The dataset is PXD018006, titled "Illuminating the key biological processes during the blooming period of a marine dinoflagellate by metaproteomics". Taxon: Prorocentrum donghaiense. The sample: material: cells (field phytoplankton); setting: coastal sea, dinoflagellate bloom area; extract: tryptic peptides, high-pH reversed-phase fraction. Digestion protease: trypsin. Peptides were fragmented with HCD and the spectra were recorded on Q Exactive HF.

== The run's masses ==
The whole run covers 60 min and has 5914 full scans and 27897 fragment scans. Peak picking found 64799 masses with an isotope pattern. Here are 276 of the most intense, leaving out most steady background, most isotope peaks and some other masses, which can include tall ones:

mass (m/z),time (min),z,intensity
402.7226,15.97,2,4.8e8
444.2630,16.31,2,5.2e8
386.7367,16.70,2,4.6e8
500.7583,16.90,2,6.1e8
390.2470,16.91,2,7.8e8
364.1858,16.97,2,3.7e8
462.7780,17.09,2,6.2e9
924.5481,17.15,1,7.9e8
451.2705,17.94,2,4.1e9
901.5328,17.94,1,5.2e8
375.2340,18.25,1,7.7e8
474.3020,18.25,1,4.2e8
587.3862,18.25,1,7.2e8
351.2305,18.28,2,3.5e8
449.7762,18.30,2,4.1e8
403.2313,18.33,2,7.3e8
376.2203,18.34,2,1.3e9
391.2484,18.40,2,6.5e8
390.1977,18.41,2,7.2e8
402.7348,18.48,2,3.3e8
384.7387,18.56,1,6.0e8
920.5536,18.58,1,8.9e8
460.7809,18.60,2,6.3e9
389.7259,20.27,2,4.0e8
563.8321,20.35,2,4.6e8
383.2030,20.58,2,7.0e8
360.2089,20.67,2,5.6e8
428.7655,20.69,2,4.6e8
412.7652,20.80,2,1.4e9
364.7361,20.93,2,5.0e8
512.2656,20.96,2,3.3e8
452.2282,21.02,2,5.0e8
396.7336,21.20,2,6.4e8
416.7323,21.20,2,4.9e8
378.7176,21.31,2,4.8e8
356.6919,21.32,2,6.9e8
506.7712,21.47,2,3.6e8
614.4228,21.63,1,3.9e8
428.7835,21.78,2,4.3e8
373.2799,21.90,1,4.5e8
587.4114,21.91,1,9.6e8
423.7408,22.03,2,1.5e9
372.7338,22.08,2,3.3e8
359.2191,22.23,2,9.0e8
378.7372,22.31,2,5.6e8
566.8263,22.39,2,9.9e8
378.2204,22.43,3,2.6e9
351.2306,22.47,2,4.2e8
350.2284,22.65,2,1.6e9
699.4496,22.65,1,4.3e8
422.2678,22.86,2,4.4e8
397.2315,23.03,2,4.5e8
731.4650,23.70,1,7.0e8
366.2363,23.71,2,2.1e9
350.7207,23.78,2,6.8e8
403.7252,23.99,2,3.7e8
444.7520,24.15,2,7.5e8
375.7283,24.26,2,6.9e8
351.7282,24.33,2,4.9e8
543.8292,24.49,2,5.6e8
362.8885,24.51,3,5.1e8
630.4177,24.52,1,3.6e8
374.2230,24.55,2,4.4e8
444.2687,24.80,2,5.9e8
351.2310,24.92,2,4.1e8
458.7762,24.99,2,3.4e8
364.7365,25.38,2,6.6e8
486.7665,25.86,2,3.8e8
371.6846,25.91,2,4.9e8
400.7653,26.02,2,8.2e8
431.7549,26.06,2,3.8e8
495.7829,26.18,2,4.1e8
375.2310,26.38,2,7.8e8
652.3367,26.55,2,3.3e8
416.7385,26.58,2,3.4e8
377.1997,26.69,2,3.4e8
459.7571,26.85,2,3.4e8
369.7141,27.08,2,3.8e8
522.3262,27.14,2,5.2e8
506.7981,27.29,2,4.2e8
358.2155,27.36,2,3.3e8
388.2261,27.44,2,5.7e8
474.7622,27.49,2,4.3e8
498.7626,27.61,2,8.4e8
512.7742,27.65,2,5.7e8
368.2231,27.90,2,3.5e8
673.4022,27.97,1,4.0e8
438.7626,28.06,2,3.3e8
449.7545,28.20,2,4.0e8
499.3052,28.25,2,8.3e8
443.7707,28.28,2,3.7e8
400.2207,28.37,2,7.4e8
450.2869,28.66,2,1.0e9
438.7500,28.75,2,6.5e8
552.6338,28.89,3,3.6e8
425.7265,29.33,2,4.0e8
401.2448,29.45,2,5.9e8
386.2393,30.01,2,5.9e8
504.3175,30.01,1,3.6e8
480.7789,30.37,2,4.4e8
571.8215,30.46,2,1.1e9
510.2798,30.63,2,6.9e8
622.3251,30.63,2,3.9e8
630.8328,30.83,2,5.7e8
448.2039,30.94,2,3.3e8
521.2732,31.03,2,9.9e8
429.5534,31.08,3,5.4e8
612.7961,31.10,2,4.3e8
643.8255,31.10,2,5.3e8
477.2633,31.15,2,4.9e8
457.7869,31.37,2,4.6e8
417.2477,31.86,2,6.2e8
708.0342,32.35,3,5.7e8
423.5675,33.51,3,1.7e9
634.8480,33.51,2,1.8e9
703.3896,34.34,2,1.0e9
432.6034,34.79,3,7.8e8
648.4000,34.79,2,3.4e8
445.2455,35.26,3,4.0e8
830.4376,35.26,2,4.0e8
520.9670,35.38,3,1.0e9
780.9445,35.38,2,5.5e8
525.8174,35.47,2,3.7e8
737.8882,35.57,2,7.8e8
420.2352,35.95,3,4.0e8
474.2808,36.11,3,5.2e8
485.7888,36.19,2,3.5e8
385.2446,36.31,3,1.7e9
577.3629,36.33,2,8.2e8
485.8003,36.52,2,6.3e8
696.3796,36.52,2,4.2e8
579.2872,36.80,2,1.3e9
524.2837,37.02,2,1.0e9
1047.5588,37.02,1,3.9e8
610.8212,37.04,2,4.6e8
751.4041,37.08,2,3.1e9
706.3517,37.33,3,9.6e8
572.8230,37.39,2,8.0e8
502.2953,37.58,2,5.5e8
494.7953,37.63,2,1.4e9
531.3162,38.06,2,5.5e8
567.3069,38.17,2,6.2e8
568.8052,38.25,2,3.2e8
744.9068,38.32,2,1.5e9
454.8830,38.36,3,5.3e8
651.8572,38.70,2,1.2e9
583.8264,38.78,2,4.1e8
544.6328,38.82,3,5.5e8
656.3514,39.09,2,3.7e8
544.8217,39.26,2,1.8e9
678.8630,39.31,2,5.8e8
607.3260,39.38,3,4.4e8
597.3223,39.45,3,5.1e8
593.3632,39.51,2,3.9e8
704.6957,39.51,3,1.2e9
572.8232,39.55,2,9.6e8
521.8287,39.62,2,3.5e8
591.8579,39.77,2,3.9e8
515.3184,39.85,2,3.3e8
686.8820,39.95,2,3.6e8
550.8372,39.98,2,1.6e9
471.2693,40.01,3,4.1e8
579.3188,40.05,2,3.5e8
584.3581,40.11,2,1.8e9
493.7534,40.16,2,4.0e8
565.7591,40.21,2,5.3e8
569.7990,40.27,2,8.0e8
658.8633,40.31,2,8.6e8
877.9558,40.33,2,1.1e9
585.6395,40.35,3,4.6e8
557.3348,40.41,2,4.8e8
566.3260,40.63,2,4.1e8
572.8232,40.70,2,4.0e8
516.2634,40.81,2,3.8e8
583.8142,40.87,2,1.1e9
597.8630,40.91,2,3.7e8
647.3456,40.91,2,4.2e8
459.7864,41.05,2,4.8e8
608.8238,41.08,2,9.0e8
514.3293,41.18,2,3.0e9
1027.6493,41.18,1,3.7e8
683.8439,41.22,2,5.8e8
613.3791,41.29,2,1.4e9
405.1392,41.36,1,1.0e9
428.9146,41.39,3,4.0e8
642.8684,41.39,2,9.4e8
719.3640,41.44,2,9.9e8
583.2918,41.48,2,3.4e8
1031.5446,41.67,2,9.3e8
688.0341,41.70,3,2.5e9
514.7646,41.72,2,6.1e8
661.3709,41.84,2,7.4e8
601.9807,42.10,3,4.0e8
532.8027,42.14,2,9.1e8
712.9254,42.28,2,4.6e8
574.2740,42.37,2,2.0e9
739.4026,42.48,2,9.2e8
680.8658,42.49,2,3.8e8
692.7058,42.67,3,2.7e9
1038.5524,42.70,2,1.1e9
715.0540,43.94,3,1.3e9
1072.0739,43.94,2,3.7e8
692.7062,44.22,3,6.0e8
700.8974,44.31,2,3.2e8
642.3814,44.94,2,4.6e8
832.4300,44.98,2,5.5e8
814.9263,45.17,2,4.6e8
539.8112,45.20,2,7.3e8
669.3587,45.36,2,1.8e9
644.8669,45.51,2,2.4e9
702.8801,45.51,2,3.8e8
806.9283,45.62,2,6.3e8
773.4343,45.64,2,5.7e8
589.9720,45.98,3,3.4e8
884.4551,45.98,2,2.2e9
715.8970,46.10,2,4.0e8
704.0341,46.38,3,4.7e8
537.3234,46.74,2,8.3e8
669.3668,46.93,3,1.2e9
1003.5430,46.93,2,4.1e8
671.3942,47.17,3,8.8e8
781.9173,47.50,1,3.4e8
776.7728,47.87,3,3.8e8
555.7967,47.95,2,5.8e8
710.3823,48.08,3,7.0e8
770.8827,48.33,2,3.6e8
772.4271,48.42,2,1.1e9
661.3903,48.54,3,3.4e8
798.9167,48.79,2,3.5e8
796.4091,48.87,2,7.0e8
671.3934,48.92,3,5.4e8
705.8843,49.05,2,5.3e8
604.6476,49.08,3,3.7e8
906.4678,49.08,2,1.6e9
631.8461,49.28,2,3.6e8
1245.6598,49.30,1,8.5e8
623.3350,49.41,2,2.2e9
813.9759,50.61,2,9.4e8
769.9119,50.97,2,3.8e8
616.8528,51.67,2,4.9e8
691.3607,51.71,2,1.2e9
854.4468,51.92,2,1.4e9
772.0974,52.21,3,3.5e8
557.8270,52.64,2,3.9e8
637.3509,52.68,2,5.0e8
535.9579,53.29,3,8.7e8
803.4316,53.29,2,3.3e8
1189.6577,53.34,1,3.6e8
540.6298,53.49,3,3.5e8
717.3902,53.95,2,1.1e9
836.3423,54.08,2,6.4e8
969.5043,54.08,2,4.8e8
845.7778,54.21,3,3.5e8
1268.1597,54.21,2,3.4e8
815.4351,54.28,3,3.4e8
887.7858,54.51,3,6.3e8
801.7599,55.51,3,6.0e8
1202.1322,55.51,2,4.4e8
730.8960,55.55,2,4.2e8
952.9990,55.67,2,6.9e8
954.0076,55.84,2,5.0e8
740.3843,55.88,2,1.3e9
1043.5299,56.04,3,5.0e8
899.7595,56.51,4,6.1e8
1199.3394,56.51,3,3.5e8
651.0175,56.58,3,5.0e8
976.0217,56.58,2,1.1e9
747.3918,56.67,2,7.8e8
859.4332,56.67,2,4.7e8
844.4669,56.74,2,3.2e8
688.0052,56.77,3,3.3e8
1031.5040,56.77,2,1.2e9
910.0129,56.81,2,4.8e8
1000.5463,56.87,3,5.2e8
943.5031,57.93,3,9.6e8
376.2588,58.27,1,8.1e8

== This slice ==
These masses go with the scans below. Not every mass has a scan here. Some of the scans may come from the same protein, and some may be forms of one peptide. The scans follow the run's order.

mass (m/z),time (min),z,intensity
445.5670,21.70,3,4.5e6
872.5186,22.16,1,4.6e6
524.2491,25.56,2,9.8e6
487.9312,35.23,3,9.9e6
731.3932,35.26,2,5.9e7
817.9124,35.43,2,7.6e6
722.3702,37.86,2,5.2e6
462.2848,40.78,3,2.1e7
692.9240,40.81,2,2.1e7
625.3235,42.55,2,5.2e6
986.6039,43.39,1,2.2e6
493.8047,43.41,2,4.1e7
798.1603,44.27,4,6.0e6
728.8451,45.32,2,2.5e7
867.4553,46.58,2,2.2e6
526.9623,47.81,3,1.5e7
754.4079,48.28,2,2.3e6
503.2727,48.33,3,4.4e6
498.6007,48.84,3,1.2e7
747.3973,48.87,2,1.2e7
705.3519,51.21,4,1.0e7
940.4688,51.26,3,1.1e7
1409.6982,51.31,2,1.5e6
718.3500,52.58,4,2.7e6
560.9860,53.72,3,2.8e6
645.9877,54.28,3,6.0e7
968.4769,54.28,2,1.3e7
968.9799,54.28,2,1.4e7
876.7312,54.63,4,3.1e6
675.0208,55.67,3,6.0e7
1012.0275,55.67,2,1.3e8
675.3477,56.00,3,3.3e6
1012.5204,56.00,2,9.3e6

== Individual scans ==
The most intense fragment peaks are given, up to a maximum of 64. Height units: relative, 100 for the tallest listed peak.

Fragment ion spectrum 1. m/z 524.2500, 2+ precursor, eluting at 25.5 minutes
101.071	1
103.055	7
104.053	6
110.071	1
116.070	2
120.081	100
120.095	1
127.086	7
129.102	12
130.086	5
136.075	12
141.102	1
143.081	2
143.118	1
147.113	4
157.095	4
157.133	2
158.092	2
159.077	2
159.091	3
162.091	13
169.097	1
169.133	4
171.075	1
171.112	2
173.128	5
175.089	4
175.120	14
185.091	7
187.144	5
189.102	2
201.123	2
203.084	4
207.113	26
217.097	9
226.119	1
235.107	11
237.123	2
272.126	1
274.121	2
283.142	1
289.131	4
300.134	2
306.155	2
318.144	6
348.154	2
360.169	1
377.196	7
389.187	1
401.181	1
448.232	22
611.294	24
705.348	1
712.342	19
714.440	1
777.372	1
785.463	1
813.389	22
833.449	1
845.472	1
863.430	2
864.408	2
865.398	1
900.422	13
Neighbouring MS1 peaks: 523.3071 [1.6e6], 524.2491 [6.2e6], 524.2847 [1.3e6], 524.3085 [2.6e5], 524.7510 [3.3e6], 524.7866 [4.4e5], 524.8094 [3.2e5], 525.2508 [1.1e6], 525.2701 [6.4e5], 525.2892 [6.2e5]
Call: FSTTYAAMR
Certainty: almost certain
Peak identities: [(104.053, "Imm-M"), (120.081, "Imm-F"), (136.075, "Imm-Y"), (143.081, "int. AA"), (158.092, "y1-NH3"), (175.089, "int. AM-CO"), (175.120, "y1"), (203.084, "int. AM"), (207.113, "a2"), (217.097, "b2-H2O"), (235.107, "b2"), (274.121, "int. AAM"), (289.131, "y2-NH3"), (306.155, "y2"), (318.144, "b3-H2O"), (360.169, "y3-NH3"), (377.196, "y3"), (448.232, "y4"), (611.294, "y5"), (712.342, "y6"), (813.389, "y7"), (900.422, "y8")]

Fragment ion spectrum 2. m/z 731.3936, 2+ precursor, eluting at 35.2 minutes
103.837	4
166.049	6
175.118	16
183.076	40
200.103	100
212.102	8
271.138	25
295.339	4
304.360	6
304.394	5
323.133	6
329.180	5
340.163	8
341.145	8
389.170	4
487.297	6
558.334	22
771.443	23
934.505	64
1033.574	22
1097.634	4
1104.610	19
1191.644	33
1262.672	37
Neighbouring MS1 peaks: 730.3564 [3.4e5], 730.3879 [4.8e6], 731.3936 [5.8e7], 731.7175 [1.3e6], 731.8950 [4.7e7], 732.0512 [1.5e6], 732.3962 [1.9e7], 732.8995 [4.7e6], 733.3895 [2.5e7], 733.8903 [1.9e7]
Call: AQASAVYNVAQLAR
Certainty: almost certain
Peak identities: [(175.118, "y1"), (183.076, "b2-NH3"), (200.103, "b2"), (271.138, "b3"), (329.180, "int. ASAV"), (340.163, "b4-H2O"), (341.145, "b4-NH3"), (487.297, "y4"), (558.334, "y5"), (771.443, "y7"), (934.505, "y8"), (1033.574, "y9"), (1104.610, "y10"), (1191.644, "y11"), (1262.672, "y12")]

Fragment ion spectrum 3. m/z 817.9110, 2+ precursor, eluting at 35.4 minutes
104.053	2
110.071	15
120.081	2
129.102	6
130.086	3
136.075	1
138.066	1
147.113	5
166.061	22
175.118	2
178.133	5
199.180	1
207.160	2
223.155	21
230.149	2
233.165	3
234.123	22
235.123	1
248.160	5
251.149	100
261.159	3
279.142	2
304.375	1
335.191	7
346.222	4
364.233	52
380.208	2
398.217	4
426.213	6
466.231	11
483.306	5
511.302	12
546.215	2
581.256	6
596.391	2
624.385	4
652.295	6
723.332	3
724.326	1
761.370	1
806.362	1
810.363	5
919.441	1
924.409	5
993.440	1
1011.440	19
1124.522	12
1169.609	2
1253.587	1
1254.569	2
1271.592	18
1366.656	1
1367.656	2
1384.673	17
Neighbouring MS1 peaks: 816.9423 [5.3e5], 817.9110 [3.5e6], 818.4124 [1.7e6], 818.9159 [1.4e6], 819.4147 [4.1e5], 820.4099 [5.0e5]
Call: LHLFISNSAADMSTK
Certainty: almost certain
Peak identities: [(104.053, "Imm-M"), (110.071, "Imm-H"), (120.081, "Imm-F"), (129.102, "y1-H2O"), (130.086, "y1-NH3"), (147.113, "y1"), (223.155, "a2"), (230.149, "y2-H2O"), (233.165, "int. LF-CO"), (248.160, "y2"), (251.149, "b2"), (261.159, "int. LF"), (335.191, "y3"), (346.222, "b3-H2O"), (364.233, "b3"), (398.217, "int. HLF"), (466.231, "y4"), (483.306, "a4"), (511.302, "b4"), (581.256, "y5"), (596.391, "a5"), (624.385, "b5"), (652.295, "y6"), (723.332, "y7"), (761.370, "y14++"), (810.363, "y8"), (924.409, "y9"), (1011.440, "y10"), (1124.522, "y11"), (1253.587, "y12-H2O"), (1254.569, "y12-NH3"), (1271.592, "y12"), (1366.656, "y13-H2O"), (1367.656, "y13-NH3"), (1384.673, "y13")]

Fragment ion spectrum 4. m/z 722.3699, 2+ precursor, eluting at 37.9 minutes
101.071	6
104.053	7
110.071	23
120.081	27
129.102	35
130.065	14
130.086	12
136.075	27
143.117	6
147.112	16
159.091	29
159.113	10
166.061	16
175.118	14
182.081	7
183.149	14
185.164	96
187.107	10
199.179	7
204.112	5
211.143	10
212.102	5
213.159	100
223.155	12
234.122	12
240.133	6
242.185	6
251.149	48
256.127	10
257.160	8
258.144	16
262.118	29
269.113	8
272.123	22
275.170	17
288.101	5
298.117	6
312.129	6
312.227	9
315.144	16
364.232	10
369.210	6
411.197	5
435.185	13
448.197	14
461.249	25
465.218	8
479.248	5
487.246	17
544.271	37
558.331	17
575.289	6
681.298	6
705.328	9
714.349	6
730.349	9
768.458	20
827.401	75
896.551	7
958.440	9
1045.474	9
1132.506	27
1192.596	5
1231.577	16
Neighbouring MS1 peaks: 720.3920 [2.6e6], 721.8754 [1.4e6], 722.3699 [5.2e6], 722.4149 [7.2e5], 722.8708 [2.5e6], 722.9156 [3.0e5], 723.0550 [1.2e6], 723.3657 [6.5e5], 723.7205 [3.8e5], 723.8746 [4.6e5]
Call: VLVSSMPWGPNEK
Certainty: almost certain
Peak identities: [(104.053, "Imm-M"), (129.102, "y1-H2O"), (130.086, "y1-NH3"), (147.112, "y1"), (159.091, "Imm-W"), (159.113, "int. VS-CO"), (185.164, "a2"), (187.107, "int. VS"), (212.102, "int. PN"), (213.159, "b2"), (258.144, "y2-H2O"), (312.227, "b3"), (487.246, "y4"), (544.271, "y5"), (681.298, "int. PWGPNE"), (730.349, "y6"), (827.401, "y7"), (958.440, "y8"), (1045.474, "y9"), (1132.506, "y10"), (1231.577, "y11")]

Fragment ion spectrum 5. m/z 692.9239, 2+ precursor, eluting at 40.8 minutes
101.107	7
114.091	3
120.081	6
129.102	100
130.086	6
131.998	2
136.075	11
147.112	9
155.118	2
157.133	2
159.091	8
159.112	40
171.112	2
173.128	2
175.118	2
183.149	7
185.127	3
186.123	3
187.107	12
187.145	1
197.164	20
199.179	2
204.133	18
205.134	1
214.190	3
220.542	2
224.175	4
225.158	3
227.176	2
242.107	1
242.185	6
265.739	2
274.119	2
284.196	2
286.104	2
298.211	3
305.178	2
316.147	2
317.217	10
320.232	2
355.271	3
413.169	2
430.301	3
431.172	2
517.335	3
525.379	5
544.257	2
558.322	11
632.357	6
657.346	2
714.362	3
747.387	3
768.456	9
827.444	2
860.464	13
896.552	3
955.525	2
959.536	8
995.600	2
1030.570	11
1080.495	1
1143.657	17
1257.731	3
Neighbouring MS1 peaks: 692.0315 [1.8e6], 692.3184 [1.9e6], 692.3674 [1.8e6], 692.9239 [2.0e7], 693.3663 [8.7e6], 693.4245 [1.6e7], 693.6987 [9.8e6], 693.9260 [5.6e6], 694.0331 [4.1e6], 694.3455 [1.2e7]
Call: KILAVLDN(+0.98)SLIGK
Certainty: almost certain
Peak identities: [(101.107, "a1"), (129.102, "y1-H2O"), (130.086, "y1-NH3"), (147.112, "y1"), (186.123, "y2-H2O"), (187.107, "y2-NH3"), (204.133, "y2"), (214.190, "a2"), (224.175, "b2-H2O"), (225.158, "b2-NH3"), (242.185, "b2"), (284.196, "int. LAV"), (298.211, "int. ILA"), (316.147, "int. N(+0.98)SL"), (317.217, "y3"), (355.271, "b3"), (430.301, "y4"), (517.335, "y5"), (525.379, "b5"), (632.357, "y6"), (747.387, "y7"), (860.464, "y8"), (959.536, "y9"), (1030.570, "y10"), (1143.657, "y11")]

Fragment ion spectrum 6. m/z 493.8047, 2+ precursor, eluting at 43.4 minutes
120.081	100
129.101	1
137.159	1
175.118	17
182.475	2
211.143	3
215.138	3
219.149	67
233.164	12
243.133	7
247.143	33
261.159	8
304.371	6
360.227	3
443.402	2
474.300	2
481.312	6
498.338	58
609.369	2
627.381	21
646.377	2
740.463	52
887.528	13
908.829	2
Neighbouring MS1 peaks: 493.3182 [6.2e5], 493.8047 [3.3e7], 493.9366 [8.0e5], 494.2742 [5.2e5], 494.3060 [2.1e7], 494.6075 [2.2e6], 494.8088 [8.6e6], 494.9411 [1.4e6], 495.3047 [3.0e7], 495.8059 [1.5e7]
Call: VFLEPLLR
Certainty: almost certain
Peak identities: [(120.081, "Imm-F"), (175.118, "y1"), (211.143, "int. PL"), (215.138, "int. LE-CO"), (219.149, "a2"), (233.164, "int. FL-CO"), (243.133, "int. LE"), (247.143, "b2"), (261.159, "int. FL"), (360.227, "b3"), (481.312, "y4-NH3"), (498.338, "y4"), (609.369, "y5-H2O"), (627.381, "y5"), (740.463, "y6"), (887.528, "y7")]

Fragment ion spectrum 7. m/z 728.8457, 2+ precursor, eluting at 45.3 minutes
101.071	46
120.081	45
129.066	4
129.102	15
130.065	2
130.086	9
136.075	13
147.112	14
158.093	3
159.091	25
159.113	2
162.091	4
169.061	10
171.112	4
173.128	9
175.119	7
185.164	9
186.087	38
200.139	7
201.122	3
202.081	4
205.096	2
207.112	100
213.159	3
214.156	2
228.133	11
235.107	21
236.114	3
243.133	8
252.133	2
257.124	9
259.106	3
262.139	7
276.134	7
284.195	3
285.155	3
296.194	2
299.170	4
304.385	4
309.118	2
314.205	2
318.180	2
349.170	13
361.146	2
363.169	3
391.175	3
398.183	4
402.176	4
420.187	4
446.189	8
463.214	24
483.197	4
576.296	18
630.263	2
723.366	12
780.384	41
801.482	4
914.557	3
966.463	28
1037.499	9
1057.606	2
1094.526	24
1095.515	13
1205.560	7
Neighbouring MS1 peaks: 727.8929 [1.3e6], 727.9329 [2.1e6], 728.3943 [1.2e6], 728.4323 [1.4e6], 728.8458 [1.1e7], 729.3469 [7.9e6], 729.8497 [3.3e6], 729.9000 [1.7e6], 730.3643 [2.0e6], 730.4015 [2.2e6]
Call: SFQGAWGFLNSDK
Certainty: almost certain
Peak identities: [(101.071, "Imm-Q"), (120.081, "Imm-F"), (129.066, "int. GA"), (129.102, "y1-H2O"), (130.086, "y1-NH3"), (147.112, "y1"), (158.093, "int. QG-CO"), (159.091, "Imm-W"), (186.087, "int. QG"), (200.139, "int. LN-CO"), (202.081, "int. NS"), (205.096, "int. GF"), (207.112, "a2"), (228.133, "int. LN"), (235.107, "b2"), (257.124, "int. QGA"), (262.139, "y2"), (276.134, "int. FQ"), (318.180, "int. GFL"), (349.170, "y3"), (363.169, "b3"), (391.175, "int. WGF"), (402.176, "b4-H2O"), (420.187, "b4"), (446.189, "y4-NH3"), (463.214, "y4"), (576.296, "y5"), (723.366, "y6"), (780.384, "y7"), (966.463, "y8"), (1037.499, "y9"), (1094.526, "y10"), (1205.560, "y11-NH3")]

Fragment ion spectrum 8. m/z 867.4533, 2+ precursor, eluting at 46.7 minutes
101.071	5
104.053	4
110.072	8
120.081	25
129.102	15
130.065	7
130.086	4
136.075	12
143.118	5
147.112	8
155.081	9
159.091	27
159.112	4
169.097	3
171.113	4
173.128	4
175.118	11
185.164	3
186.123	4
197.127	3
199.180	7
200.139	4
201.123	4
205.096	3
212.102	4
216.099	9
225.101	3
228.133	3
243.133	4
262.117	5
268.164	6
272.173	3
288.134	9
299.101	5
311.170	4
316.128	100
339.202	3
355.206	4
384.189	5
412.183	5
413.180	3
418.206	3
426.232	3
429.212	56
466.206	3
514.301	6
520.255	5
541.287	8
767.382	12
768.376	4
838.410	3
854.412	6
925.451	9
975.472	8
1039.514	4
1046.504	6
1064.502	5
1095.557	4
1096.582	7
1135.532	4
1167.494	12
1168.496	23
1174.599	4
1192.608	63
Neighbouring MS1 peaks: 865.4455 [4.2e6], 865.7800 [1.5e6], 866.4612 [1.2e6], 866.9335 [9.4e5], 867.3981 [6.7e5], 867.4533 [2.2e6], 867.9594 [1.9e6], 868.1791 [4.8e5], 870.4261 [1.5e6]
Call: WELIPGIASPEWHAK
Certainty: almost certain
Peak identities: [(110.072, "Imm-H"), (129.102, "y1-H2O"), (130.086, "y1-NH3"), (143.118, "int. GI-CO"), (147.112, "y1"), (155.081, "int. PG"), (159.091, "Imm-W"), (171.113, "int. GI"), (200.139, "y2-H2O"), (201.123, "y2-NH3"), (243.133, "int. EL"), (268.164, "int. IPG"), (288.134, "a2"), (316.128, "b2"), (339.202, "int. PGIA"), (355.206, "y3"), (413.180, "int. PEW"), (426.232, "int. PGIAS"), (429.212, "b3"), (541.287, "y4"), (767.382, "y6"), (854.412, "y7"), (925.451, "y8"), (1095.557, "y10"), (1174.599, "y11-H2O"), (1192.608, "y11")]

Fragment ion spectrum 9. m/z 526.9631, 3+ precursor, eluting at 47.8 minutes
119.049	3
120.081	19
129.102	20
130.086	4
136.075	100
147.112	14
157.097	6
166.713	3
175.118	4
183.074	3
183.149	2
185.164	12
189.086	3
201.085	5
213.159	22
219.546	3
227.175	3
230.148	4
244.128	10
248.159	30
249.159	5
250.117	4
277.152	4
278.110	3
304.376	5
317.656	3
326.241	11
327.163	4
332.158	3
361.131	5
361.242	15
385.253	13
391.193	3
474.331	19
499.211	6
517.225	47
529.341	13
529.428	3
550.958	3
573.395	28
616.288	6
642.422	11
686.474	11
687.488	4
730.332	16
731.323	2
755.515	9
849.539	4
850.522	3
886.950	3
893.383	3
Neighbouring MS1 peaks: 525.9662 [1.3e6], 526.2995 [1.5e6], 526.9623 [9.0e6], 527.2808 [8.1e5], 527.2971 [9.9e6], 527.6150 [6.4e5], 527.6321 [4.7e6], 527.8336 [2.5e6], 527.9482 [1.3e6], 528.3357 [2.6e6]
Call: unknown

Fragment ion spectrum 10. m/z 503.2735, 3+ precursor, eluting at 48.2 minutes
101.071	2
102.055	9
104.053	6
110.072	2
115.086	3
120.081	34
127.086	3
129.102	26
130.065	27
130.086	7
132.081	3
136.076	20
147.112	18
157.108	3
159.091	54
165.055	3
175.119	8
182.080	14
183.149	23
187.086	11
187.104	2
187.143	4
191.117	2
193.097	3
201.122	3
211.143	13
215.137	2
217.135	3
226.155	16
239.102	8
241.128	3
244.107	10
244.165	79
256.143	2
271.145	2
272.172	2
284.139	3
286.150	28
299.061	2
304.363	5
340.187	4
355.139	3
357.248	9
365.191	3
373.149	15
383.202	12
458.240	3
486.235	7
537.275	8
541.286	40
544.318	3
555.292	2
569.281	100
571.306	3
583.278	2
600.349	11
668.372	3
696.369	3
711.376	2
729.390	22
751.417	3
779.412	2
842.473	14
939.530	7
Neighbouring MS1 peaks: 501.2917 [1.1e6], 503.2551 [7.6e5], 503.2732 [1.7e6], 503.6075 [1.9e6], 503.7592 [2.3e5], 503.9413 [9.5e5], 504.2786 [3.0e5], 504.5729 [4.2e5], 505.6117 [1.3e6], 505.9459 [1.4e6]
Call: no confident match

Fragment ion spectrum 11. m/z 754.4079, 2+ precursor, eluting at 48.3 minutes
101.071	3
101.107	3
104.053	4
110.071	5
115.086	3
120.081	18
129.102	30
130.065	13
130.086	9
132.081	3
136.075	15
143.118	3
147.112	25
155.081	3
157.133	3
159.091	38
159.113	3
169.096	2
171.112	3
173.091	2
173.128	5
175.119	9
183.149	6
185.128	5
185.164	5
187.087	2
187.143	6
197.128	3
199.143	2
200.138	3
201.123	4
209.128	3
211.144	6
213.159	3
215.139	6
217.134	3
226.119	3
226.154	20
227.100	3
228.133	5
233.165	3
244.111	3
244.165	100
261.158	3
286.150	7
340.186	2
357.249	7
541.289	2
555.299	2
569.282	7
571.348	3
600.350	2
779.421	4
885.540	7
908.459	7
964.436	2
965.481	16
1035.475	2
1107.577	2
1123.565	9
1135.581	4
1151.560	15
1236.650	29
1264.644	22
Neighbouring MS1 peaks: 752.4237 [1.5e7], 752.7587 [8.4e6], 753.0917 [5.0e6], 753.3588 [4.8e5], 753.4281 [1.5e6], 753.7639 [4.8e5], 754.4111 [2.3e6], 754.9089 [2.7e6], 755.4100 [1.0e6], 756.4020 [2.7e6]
Call: unknown

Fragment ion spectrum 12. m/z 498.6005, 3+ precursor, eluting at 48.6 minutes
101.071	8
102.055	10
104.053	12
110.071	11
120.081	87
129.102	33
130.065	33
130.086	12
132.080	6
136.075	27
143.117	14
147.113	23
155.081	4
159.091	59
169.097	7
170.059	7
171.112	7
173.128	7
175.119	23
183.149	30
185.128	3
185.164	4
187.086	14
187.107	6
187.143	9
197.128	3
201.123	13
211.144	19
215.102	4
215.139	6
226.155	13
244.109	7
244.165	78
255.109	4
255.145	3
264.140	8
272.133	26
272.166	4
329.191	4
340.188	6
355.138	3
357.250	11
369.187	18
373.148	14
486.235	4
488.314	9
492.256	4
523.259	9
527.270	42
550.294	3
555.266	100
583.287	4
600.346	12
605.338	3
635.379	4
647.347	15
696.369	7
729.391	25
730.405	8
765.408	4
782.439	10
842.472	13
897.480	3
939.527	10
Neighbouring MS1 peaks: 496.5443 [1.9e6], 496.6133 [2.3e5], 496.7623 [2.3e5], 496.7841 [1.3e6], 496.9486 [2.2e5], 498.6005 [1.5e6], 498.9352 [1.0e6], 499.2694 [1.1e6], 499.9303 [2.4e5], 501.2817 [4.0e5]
Call: RDPWPLEGWLPK
Certainty: almost certain
Peak identities: [(102.055, "Imm-E"), (129.102, "y1-H2O"), (130.086, "y1-NH3"), (147.113, "y1"), (159.091, "Imm-W"), (183.149, "int. PL-CO"), (211.144, "int. PL"), (226.155, "y2-H2O"), (244.109, "int. GW"), (244.165, "y2"), (255.109, "b2-NH3"), (272.133, "b2"), (272.166, "y4++"), (340.188, "int. PLE"), (355.138, "int. EGW-H2O"), (357.250, "y3"), (369.187, "b3"), (373.148, "int. EGW"), (486.235, "int. LEGW"), (527.270, "a4"), (555.266, "b4"), (583.287, "int. PLEGW"), (600.346, "y5"), (696.369, "int. PLEGWL"), (729.391, "y6"), (765.408, "b6"), (842.472, "y7"), (939.527, "y8")]

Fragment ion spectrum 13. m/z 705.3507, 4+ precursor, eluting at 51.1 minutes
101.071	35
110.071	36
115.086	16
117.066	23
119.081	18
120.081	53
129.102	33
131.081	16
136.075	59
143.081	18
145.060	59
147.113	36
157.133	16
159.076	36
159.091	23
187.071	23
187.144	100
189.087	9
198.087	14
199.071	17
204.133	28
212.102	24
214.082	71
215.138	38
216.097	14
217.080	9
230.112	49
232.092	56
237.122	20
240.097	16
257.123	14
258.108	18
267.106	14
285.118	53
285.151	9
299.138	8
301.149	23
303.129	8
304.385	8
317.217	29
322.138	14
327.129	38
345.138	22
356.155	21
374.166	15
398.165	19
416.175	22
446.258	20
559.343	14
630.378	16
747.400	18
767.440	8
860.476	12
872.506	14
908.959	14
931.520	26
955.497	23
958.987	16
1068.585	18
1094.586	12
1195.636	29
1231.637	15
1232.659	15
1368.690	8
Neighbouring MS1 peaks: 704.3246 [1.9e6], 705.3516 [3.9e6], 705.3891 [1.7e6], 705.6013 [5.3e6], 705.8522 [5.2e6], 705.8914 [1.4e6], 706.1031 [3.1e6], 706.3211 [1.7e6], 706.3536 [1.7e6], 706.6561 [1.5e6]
Call: SGSAADTQALTGYVQHYLGMHAIELGK
Certainty: almost certain
Peak identities: [(101.071, "Imm-Q"), (110.071, "Imm-H"), (115.086, "int. AA-CO"), (117.066, "a2"), (129.102, "y1-H2O"), (131.081, "int. SA-CO"), (136.075, "Imm-Y"), (143.081, "int. AA"), (145.060, "b2"), (147.113, "y1"), (159.076, "int. SA"), (187.071, "int. AD"), (187.144, "int. LT-CO"), (189.087, "int. DT-CO"), (198.087, "int. GSA-H2O"), (199.071, "int. DT-H2O"), (204.133, "y2"), (212.102, "int. TQ-H2O"), (214.082, "b3-H2O"), (215.138, "int. LT"), (216.097, "int. GSA"), (217.080, "int. DT"), (230.112, "int. TQ"), (232.092, "b3"), (258.108, "int. AAD"), (285.118, "b4-H2O"), (301.149, "int. TQA"), (303.129, "b4"), (317.217, "y3"), (322.138, "int. TGY"), (327.129, "int. DTQ-H2O"), (345.138, "int. DTQ"), (356.155, "b5-H2O"), (374.166, "b5"), (416.175, "int. ADTQ"), (446.258, "y4"), (559.343, "y5"), (630.378, "y6"), (767.440, "y7"), (955.497, "y9"), (958.987, "y17++"), (1068.585, "y10"), (1231.637, "y11"), (1368.690, "y12")]

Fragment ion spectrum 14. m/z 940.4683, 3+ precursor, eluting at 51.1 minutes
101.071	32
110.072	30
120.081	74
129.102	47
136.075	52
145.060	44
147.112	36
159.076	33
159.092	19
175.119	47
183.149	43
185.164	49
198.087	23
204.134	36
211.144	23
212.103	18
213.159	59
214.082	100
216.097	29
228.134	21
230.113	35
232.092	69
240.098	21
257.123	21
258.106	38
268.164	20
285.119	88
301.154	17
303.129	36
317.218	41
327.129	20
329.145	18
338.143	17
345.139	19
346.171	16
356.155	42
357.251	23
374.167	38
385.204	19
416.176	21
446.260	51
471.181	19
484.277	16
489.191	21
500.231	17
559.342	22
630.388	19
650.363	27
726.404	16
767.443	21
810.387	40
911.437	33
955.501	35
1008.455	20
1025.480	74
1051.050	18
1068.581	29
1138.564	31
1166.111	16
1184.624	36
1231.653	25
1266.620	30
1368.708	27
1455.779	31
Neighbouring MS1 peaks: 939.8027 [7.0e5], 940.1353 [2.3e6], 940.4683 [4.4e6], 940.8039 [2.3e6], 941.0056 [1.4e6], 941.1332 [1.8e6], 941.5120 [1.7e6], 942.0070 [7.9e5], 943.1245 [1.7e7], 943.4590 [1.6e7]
Call: SGSAADTQALTGYVQHYLGMHAIELGK as its M+1 isotope
Certainty: almost certain
Peak identities: [(101.071, "Imm-Q"), (110.072, "Imm-H"), (129.102, "y1-H2O"), (136.075, "Imm-Y"), (145.060, "b2"), (147.112, "y1"), (159.076, "int. SA"), (198.087, "int. GSA-H2O"), (204.134, "y2"), (212.103, "int. TQ-H2O"), (214.082, "b3-H2O"), (216.097, "int. GSA"), (228.134, "int. VQ"), (230.113, "int. TQ"), (232.092, "b3"), (258.106, "int. AAD"), (285.119, "b4-H2O"), (303.129, "b4"), (317.218, "y3"), (327.129, "int. DTQ-H2O"), (345.139, "int. DTQ"), (346.171, "a5"), (356.155, "b5-H2O"), (374.167, "b5"), (416.176, "int. ADTQ"), (446.260, "y4"), (471.181, "b6-H2O"), (489.191, "b6"), (559.342, "y5"), (767.443, "y7"), (955.501, "y9"), (1051.050, "y19++"), (1068.581, "y10"), (1231.653, "y11"), (1368.708, "y12")]

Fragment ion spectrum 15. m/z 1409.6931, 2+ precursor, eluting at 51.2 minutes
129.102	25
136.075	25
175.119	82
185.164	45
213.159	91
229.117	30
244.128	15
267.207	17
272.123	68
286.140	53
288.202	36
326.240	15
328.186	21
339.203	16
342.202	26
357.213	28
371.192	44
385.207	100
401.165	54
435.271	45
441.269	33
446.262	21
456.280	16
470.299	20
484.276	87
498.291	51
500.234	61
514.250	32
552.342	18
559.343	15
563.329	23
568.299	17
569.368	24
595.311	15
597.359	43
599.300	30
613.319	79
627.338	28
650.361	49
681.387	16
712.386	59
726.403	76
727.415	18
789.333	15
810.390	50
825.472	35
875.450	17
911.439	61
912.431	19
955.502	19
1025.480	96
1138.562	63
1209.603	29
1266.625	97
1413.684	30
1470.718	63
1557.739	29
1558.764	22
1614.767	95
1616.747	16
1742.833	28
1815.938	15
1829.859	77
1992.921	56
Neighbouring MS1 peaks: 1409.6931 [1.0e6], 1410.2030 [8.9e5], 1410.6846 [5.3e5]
Same neutral mass as scan 13, at another charge and at about the same time. Recurring here: that scan's y4, y5 and y9.
Call: SGSAADTQALTGYVQHYLGMHAIELGK
Certainty: about even
Peak identities: [(129.102, "y1-H2O"), (136.075, "Imm-Y"), (446.262, "y4"), (559.343, "y5"), (789.333, "b9"), (955.502, "y9"), (1815.938, "y16")]

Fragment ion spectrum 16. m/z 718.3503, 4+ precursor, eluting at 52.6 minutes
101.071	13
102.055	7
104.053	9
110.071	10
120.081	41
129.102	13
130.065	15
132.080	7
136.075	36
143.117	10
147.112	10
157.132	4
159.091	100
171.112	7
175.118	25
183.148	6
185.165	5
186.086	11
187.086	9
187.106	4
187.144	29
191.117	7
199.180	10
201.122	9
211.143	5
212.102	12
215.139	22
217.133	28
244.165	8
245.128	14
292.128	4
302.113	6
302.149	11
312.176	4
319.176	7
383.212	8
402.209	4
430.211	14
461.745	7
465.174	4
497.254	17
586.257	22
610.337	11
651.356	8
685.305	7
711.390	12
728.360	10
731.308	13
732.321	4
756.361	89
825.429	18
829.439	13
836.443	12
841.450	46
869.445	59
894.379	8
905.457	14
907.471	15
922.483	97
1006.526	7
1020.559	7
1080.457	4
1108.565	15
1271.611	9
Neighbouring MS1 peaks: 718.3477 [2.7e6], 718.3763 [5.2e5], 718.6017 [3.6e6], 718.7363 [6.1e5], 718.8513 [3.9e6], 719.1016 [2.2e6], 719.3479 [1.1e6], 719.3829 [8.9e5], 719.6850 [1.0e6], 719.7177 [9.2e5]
Call: DRGQELGLPFGQWDYWPNTLNAHR
Certainty: almost certain
Peak identities: [(101.071, "Imm-Q"), (102.055, "Imm-E"), (110.071, "Imm-H"), (120.081, "Imm-F"), (136.075, "Imm-Y"), (143.117, "int. LG-CO"), (159.091, "Imm-W"), (171.112, "int. LG"), (175.118, "y1"), (183.148, "int. LP-CO"), (186.086, "int. GQ"), (187.144, "int. TL-CO"), (211.143, "int. LP"), (212.102, "int. PN"), (215.139, "int. TL"), (217.133, "int. PF-CO"), (245.128, "int. PF"), (302.113, "int. WD"), (302.149, "int. PFG"), (312.176, "y2"), (383.212, "y3"), (461.745, "y8++"), (465.174, "int. WDY"), (497.254, "y4"), (586.257, "b5"), (610.337, "y5"), (711.390, "y6"), (731.308, "int. PFGQWD"), (756.361, "b7"), (825.429, "y7"), (841.450, "a8"), (869.445, "b8"), (905.457, "y8-NH3"), (922.483, "y8"), (1108.565, "y9"), (1271.611, "y10")]

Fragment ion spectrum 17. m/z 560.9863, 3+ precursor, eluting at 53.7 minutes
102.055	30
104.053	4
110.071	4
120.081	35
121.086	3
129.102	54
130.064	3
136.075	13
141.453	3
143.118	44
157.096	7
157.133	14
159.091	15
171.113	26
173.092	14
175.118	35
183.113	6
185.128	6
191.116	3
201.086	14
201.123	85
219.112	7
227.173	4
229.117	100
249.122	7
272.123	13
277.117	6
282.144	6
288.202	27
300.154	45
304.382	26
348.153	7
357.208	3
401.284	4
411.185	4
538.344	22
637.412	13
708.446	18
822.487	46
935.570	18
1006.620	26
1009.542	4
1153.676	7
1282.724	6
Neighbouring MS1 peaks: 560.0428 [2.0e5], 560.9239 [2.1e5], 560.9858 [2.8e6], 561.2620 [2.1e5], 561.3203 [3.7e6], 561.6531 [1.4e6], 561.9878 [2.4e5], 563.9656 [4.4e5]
Call: VEAVEFAINAVHLLR
Certainty: almost certain
Peak identities: [(102.055, "Imm-E"), (110.071, "Imm-H"), (120.081, "Imm-F"), (143.118, "int. AV-CO"), (157.133, "int. AI-CO"), (171.113, "int. AV"), (173.092, "int. EA-CO"), (175.118, "y1"), (185.128, "int. AI"), (191.116, "int. FA-CO"), (201.086, "int. EA"), (201.123, "a2"), (219.112, "int. FA"), (227.173, "int. LL"), (229.117, "b2"), (249.122, "int. EF-CO"), (277.117, "int. EF"), (282.144, "b3-H2O"), (288.202, "y2"), (300.154, "b3"), (348.153, "int. EFA"), (401.284, "y3"), (538.344, "y4"), (637.412, "y5"), (708.446, "y6"), (822.487, "y7"), (935.570, "y8"), (1006.620, "y9"), (1153.676, "y10"), (1282.724, "y11")]

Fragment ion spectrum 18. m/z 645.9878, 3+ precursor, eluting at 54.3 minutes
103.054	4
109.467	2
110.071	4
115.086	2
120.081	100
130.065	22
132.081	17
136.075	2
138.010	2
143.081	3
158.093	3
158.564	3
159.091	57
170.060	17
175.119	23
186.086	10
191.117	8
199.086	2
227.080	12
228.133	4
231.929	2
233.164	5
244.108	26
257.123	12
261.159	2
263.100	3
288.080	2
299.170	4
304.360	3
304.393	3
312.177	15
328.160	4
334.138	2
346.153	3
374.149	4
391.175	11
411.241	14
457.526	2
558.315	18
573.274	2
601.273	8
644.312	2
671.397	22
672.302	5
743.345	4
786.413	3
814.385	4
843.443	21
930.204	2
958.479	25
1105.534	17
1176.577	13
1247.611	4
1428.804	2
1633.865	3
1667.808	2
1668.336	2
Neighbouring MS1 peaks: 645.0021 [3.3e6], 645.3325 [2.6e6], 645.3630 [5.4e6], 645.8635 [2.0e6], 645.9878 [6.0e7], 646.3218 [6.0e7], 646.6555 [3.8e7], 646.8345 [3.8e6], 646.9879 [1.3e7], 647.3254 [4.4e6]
Call: WGFLNAAAFDGDLFVHR
Certainty: almost certain
Peak identities: [(110.071, "Imm-H"), (115.086, "int. AA-CO"), (120.081, "Imm-F"), (143.081, "int. AA"), (158.093, "y1-NH3"), (159.091, "Imm-W"), (175.119, "y1"), (186.086, "int. NA"), (228.133, "int. LN"), (233.164, "int. FL-CO"), (244.108, "b2"), (257.123, "int. NAA"), (261.159, "int. FL"), (263.100, "int. FD"), (288.080, "int. DGD"), (299.170, "int. LNA"), (312.177, "y2"), (328.160, "int. NAAA"), (334.138, "int. AFD"), (391.175, "b3"), (411.241, "y3"), (558.315, "y4"), (601.273, "b5-NH3"), (671.397, "y5"), (743.345, "b7-NH3"), (786.413, "y6"), (814.385, "b8-NH3"), (843.443, "y7"), (958.479, "y8"), (1105.534, "y9"), (1176.577, "y10"), (1247.611, "y11")]

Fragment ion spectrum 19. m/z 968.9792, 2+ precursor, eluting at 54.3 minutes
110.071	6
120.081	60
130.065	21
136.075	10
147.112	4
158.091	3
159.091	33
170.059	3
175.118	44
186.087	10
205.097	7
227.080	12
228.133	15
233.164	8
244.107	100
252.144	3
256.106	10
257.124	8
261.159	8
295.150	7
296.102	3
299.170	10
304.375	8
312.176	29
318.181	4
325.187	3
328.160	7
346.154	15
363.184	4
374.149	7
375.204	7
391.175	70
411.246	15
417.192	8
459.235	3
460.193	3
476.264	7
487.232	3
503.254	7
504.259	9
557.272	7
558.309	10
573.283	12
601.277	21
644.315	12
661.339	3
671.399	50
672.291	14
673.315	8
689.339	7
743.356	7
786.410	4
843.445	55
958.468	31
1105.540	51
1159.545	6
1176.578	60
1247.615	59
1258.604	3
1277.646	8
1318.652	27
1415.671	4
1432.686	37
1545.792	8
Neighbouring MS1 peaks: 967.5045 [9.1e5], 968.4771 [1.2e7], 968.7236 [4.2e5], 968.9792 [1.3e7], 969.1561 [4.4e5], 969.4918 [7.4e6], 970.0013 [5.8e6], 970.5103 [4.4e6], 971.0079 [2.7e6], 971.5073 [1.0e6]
Call: WGFLNAAAFDGDLFVHR as its M+1 isotope
Certainty: almost certain
Peak identities: [(110.071, "Imm-H"), (120.081, "Imm-F"), (158.091, "y1-NH3"), (159.091, "Imm-W"), (175.118, "y1"), (186.087, "int. NA"), (205.097, "int. GF"), (228.133, "int. LN"), (233.164, "int. FL-CO"), (244.107, "b2"), (257.124, "int. NAA"), (261.159, "int. FL"), (295.150, "y2-NH3"), (299.170, "int. LNA"), (312.176, "y2"), (318.181, "int. GFL"), (328.160, "int. NAAA"), (363.184, "a3"), (375.204, "int. FLN"), (391.175, "b3"), (411.246, "y3"), (476.264, "a4"), (504.259, "b4"), (558.309, "y4"), (601.277, "b5-NH3"), (671.399, "y5"), (689.339, "b6"), (743.356, "b7-NH3"), (843.445, "y7"), (958.468, "y8"), (1105.540, "y9"), (1159.545, "y10-NH3"), (1176.578, "y10"), (1247.615, "y11"), (1318.652, "y12"), (1415.671, "y13-NH3"), (1432.686, "y13")]

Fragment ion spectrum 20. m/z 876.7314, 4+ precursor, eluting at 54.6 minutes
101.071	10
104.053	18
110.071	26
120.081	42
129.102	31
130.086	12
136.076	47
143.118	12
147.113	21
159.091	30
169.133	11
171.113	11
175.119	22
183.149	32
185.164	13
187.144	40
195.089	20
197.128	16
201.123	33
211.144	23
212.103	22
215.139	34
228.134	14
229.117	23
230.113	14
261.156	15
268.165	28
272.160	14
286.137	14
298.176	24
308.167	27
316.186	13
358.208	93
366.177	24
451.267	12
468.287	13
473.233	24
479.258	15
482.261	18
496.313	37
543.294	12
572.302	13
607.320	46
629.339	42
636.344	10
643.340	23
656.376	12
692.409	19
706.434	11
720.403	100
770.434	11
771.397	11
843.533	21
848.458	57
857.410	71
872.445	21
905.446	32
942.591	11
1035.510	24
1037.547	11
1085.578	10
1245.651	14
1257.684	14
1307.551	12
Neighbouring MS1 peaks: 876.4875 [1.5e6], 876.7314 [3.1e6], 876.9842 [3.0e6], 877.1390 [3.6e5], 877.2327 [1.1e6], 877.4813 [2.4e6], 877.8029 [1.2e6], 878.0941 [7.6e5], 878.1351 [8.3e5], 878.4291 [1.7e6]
Call: GHHIDALPANGILVIEGIHALNPLYTQAVDPNK as its M+3 isotope
Certainty: about even
Alternative assignments: GHHIDALPAN(+0.98)GILVIEGIHALNPLYTQAVDPNK as its M+2 isotope (less likely)
A deamidated peptide is hard to tell from a heavier isotope of the unmodified one.
Peak identities (best match): [(101.071, "Imm-Q"), (110.071, "Imm-H"), (129.102, "y1-H2O"), (130.086, "y1-NH3"), (136.076, "Imm-Y"), (147.113, "y1"), (195.089, "b2"), (261.156, "y2"), (286.137, "int. AVD"), (358.208, "y3"), (366.177, "int. HID"), (473.233, "y4"), (572.302, "y5"), (643.340, "y6"), (771.397, "y7"), (872.445, "y8"), (1035.510, "y9"), (1245.651, "y11")]

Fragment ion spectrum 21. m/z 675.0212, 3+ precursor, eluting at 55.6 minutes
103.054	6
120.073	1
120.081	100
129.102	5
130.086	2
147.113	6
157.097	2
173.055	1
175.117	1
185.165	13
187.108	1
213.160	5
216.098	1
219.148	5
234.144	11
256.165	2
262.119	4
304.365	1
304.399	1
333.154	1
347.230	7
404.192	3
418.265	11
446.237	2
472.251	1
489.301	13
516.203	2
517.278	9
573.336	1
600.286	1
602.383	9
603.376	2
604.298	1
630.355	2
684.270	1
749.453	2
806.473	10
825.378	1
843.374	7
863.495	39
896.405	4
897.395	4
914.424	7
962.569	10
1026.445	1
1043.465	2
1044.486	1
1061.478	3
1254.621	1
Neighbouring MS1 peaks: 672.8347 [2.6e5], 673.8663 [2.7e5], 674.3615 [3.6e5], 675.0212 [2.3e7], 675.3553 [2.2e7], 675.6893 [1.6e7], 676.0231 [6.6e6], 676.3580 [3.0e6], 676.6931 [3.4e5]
Call: IVDTNGAGDAFVGGFLAALSK
Certainty: almost certain
Peak identities: [(120.081, "Imm-F"), (129.102, "y1-H2O"), (130.086, "y1-NH3"), (147.113, "y1"), (157.097, "int. VG"), (173.055, "int. GD"), (185.165, "a2"), (213.160, "b2"), (216.098, "int. TN"), (234.144, "y2"), (256.165, "int. LAA"), (262.119, "int. GGF"), (347.230, "y3"), (418.265, "y4"), (489.301, "y5"), (602.383, "y6"), (604.298, "y19+++"), (749.453, "y7"), (806.473, "y8"), (825.378, "b9-H2O"), (843.374, "b9"), (863.495, "y9"), (896.405, "b10-H2O"), (897.395, "b10-NH3"), (914.424, "b10"), (962.569, "y10"), (1043.465, "b11-H2O"), (1061.478, "b11")]

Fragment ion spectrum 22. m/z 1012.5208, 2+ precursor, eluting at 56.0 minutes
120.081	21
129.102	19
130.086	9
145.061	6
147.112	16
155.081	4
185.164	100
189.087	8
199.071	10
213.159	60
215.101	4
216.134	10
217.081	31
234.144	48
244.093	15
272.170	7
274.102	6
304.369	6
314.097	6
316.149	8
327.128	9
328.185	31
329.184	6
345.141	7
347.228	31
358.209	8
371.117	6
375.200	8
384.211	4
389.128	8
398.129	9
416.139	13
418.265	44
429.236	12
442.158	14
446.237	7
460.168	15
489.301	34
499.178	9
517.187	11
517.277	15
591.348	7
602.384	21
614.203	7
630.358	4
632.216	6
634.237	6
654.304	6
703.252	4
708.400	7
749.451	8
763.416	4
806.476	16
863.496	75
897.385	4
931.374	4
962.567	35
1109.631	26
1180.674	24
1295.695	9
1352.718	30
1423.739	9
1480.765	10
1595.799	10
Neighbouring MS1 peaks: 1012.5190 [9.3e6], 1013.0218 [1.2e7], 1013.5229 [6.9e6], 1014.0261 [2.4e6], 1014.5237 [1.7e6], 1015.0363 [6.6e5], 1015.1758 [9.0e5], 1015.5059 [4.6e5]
Against scan 21, the neutral mass is about 0.99 Da heavier. The peaks in common include scan 21's y3, y4, y5, y6, y7, y8, y9 and y10.
Call: IVDTN(+0.98)GAGDAFVGGFLAALSK
Certainty: almost certain
Peak identities: [(120.081, "Imm-F"), (129.102, "y1-H2O"), (130.086, "y1-NH3"), (147.112, "y1"), (185.164, "a2"), (189.087, "int. DT-CO"), (199.071, "int. DT-H2O"), (213.159, "b2"), (215.101, "int. VD"), (216.134, "y2-H2O"), (217.081, "int. DT"), (234.144, "y2"), (244.093, "int. N(+0.98)GA"), (274.102, "int. TN(+0.98)G"), (316.149, "int. VDT"), (328.185, "b3"), (345.141, "int. TN(+0.98)GA"), (347.228, "y3"), (375.200, "int. AFVG"), (389.128, "int. DTN(+0.98)G"), (418.265, "y4"), (429.236, "b4"), (489.301, "y5"), (602.384, "y6"), (654.304, "b7-H2O"), (749.451, "y7"), (806.476, "y8"), (863.496, "y9"), (897.385, "b10-H2O"), (962.567, "y10"), (1109.631, "y11"), (1180.674, "y12"), (1295.695, "y13"), (1352.718, "y14"), (1423.739, "y15"), (1480.765, "y16"), (1595.799, "y17")]

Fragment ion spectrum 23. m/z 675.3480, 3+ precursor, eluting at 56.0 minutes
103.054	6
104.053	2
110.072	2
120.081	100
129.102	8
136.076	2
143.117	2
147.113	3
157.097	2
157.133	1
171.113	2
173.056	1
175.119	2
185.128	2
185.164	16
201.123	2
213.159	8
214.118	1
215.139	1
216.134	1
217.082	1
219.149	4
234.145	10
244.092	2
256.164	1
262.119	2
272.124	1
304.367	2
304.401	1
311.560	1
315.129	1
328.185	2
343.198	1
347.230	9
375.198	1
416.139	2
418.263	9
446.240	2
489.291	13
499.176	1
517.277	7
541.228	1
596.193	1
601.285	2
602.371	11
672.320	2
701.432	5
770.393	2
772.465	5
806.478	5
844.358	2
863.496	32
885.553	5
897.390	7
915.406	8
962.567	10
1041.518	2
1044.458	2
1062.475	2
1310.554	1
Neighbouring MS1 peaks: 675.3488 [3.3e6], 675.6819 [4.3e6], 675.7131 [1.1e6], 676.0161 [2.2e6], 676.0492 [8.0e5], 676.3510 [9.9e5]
Same neutral mass as scan 22, in a different charge state and at about the same time. The peaks in common include that scan's b3, y1, y2, y3, y4, y8, y9 and y10.
Call: IVDTN(+0.98)GAGDAFVGGFLAALSK
Certainty: highly likely
Peak identities: [(120.081, "Imm-F"), (129.102, "y1-H2O"), (147.113, "y1"), (157.097, "int. VG"), (157.133, "int. LA-CO"), (173.056, "int. N(+0.98)G"), (185.128, "int. LA"), (185.164, "a2"), (201.123, "y4-NH3++"), (213.159, "b2"), (214.118, "int. VGG"), (216.134, "y2-H2O"), (217.082, "int. DT"), (234.145, "y2"), (244.092, "int. N(+0.98)GA"), (256.164, "int. LAA"), (262.119, "int. GGF"), (315.129, "int. AGDA"), (328.185, "b3"), (343.198, "int. AALS"), (347.230, "y3"), (418.263, "y4"), (601.285, "b6"), (672.320, "b7"), (806.478, "y8"), (844.358, "b9"), (863.496, "y9"), (897.390, "b10-H2O"), (915.406, "b10"), (962.567, "y10"), (1044.458, "b11-H2O"), (1062.475, "b11")]

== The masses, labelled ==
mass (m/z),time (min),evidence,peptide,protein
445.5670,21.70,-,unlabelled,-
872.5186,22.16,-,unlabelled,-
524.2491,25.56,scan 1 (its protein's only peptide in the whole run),FSTTYAAMR,YqgF/RNase H-like domain-containing protein (A0ABN9PLS0) (rests on one peptide)
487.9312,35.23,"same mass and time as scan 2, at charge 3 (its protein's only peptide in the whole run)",AQASAVYNVAQLAR,CBS domain-containing protein (A0ABN9WBI3) (rests on one peptide)
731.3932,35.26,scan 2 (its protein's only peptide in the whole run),AQASAVYNVAQLAR,CBS domain-containing protein (A0ABN9WBI3) (rests on one peptide)
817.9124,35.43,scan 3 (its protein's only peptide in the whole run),LHLFISNSAADMSTK,EF-hand domain-containing protein (A0ABN9WS72) (rests on one peptide)
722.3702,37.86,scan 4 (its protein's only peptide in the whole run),VLVSSMPWGPNEK,Uncharacterized protein (A0ABN9PKD5) (rests on one peptide)
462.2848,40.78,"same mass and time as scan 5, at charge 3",KILAVLDN(+0.98)SLIGK,14-3-3 domain-containing protein (A0ABN9WB24)
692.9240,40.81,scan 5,KILAVLDN(+0.98)SLIGK,14-3-3 domain-containing protein (A0ABN9WB24)
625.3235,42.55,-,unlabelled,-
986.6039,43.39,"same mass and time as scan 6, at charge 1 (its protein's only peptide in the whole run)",VFLEPLLR,Phosphoribulokinase/uridine kinase domain-containing protein (A0ABN9VT54) (rests on one peptide)
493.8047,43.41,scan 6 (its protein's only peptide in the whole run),VFLEPLLR,Phosphoribulokinase/uridine kinase domain-containing protein (A0ABN9VT54) (rests on one peptide)
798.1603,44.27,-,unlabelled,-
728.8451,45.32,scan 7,SFQGAWGFLNSDK,SH3 domain-containing protein (A0ABN9Y8Y5)
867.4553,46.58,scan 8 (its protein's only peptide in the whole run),WELIPGIASPEWHAK,Uncharacterized protein (A0ABN9YDU7) (rests on one peptide)
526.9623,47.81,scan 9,unlabelled,-
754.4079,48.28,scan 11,unlabelled,-
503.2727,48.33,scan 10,unlabelled,-
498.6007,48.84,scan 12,RDPWPLEGWLPK,SH3 domain-containing protein (A0ABN9Y8Y5)
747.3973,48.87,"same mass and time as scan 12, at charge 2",RDPWPLEGWLPK,SH3 domain-containing protein (A0ABN9Y8Y5)
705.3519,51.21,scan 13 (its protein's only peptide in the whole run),SGSAADTQALTGYVQHYLGMHAIELGK,proteasome endopeptidase complex (A0ABN9XJ55) (rests on one peptide)
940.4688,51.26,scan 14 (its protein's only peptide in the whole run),SGSAADTQALTGYVQHYLGMHAIELGK as its M+1 isotope,proteasome endopeptidase complex (A0ABN9XJ55) (rests on one peptide)
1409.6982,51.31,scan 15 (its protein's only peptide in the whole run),SGSAADTQALTGYVQHYLGMHAIELGK (uncertain),"proteasome endopeptidase complex (A0ABN9XJ55), if the peptide is right (rests on one peptide)"
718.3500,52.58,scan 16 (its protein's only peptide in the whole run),DRGQELGLPFGQWDYWPNTLNAHR,DSBA-like thioredoxin domain-containing protein (A0ABN9PTX3) (rests on one peptide)
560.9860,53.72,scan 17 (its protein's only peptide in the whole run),VEAVEFAINAVHLLR,Acyl-coenzyme A oxidase (A0ABN9UG37) (rests on one peptide)
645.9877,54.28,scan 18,WGFLNAAAFDGDLFVHR,SH3 domain-containing protein (A0ABN9Y8Y5)
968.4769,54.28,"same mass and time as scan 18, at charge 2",WGFLNAAAFDGDLFVHR,SH3 domain-containing protein (A0ABN9Y8Y5)
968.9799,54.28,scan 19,WGFLNAAAFDGDLFVHR as its M+1 isotope,SH3 domain-containing protein (A0ABN9Y8Y5)
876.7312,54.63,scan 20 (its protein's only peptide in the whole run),GHHIDALPANGILVIEGIHALNPLYTQAVDPNK as its M+3 isotope (uncertain),Phosphoribulokinase/uridine kinase domain-containing protein (A0ABN9VT54) (rests on one peptide)
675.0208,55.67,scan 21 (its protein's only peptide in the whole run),IVDTNGAGDAFVGGFLAALSK,Adenosine kinase (A0ABN9SMF7) (rests on one peptide)
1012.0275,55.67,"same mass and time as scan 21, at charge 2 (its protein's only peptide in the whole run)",IVDTNGAGDAFVGGFLAALSK,Adenosine kinase (A0ABN9SMF7) (rests on one peptide)
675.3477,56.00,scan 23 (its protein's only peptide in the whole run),IVDTN(+0.98)GAGDAFVGGFLAALSK,Adenosine kinase (A0ABN9SMF7) (rests on one peptide)
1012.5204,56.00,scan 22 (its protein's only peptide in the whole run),IVDTN(+0.98)GAGDAFVGGFLAALSK,Adenosine kinase (A0ABN9SMF7) (rests on one peptide)

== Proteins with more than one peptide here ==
- Scans 6 and 20: 2 peptides of Phosphoribulokinase/uridine kinase domain-containing protein (PCOR1329_LOCUS60674, A0ABN9VT54, Prorocentrum cordatum). These scans cover residues 112-144 and 228-235 of its 579 residues.
- Scans 7, 12, 18 and 19: 3 peptides of SH3 domain-containing protein (PCOR1329_LOCUS83638, A0ABN9Y8Y5, Prorocentrum cordatum). These scans cover residues 175-191, 253-265 and 662-673 of its 681 residues.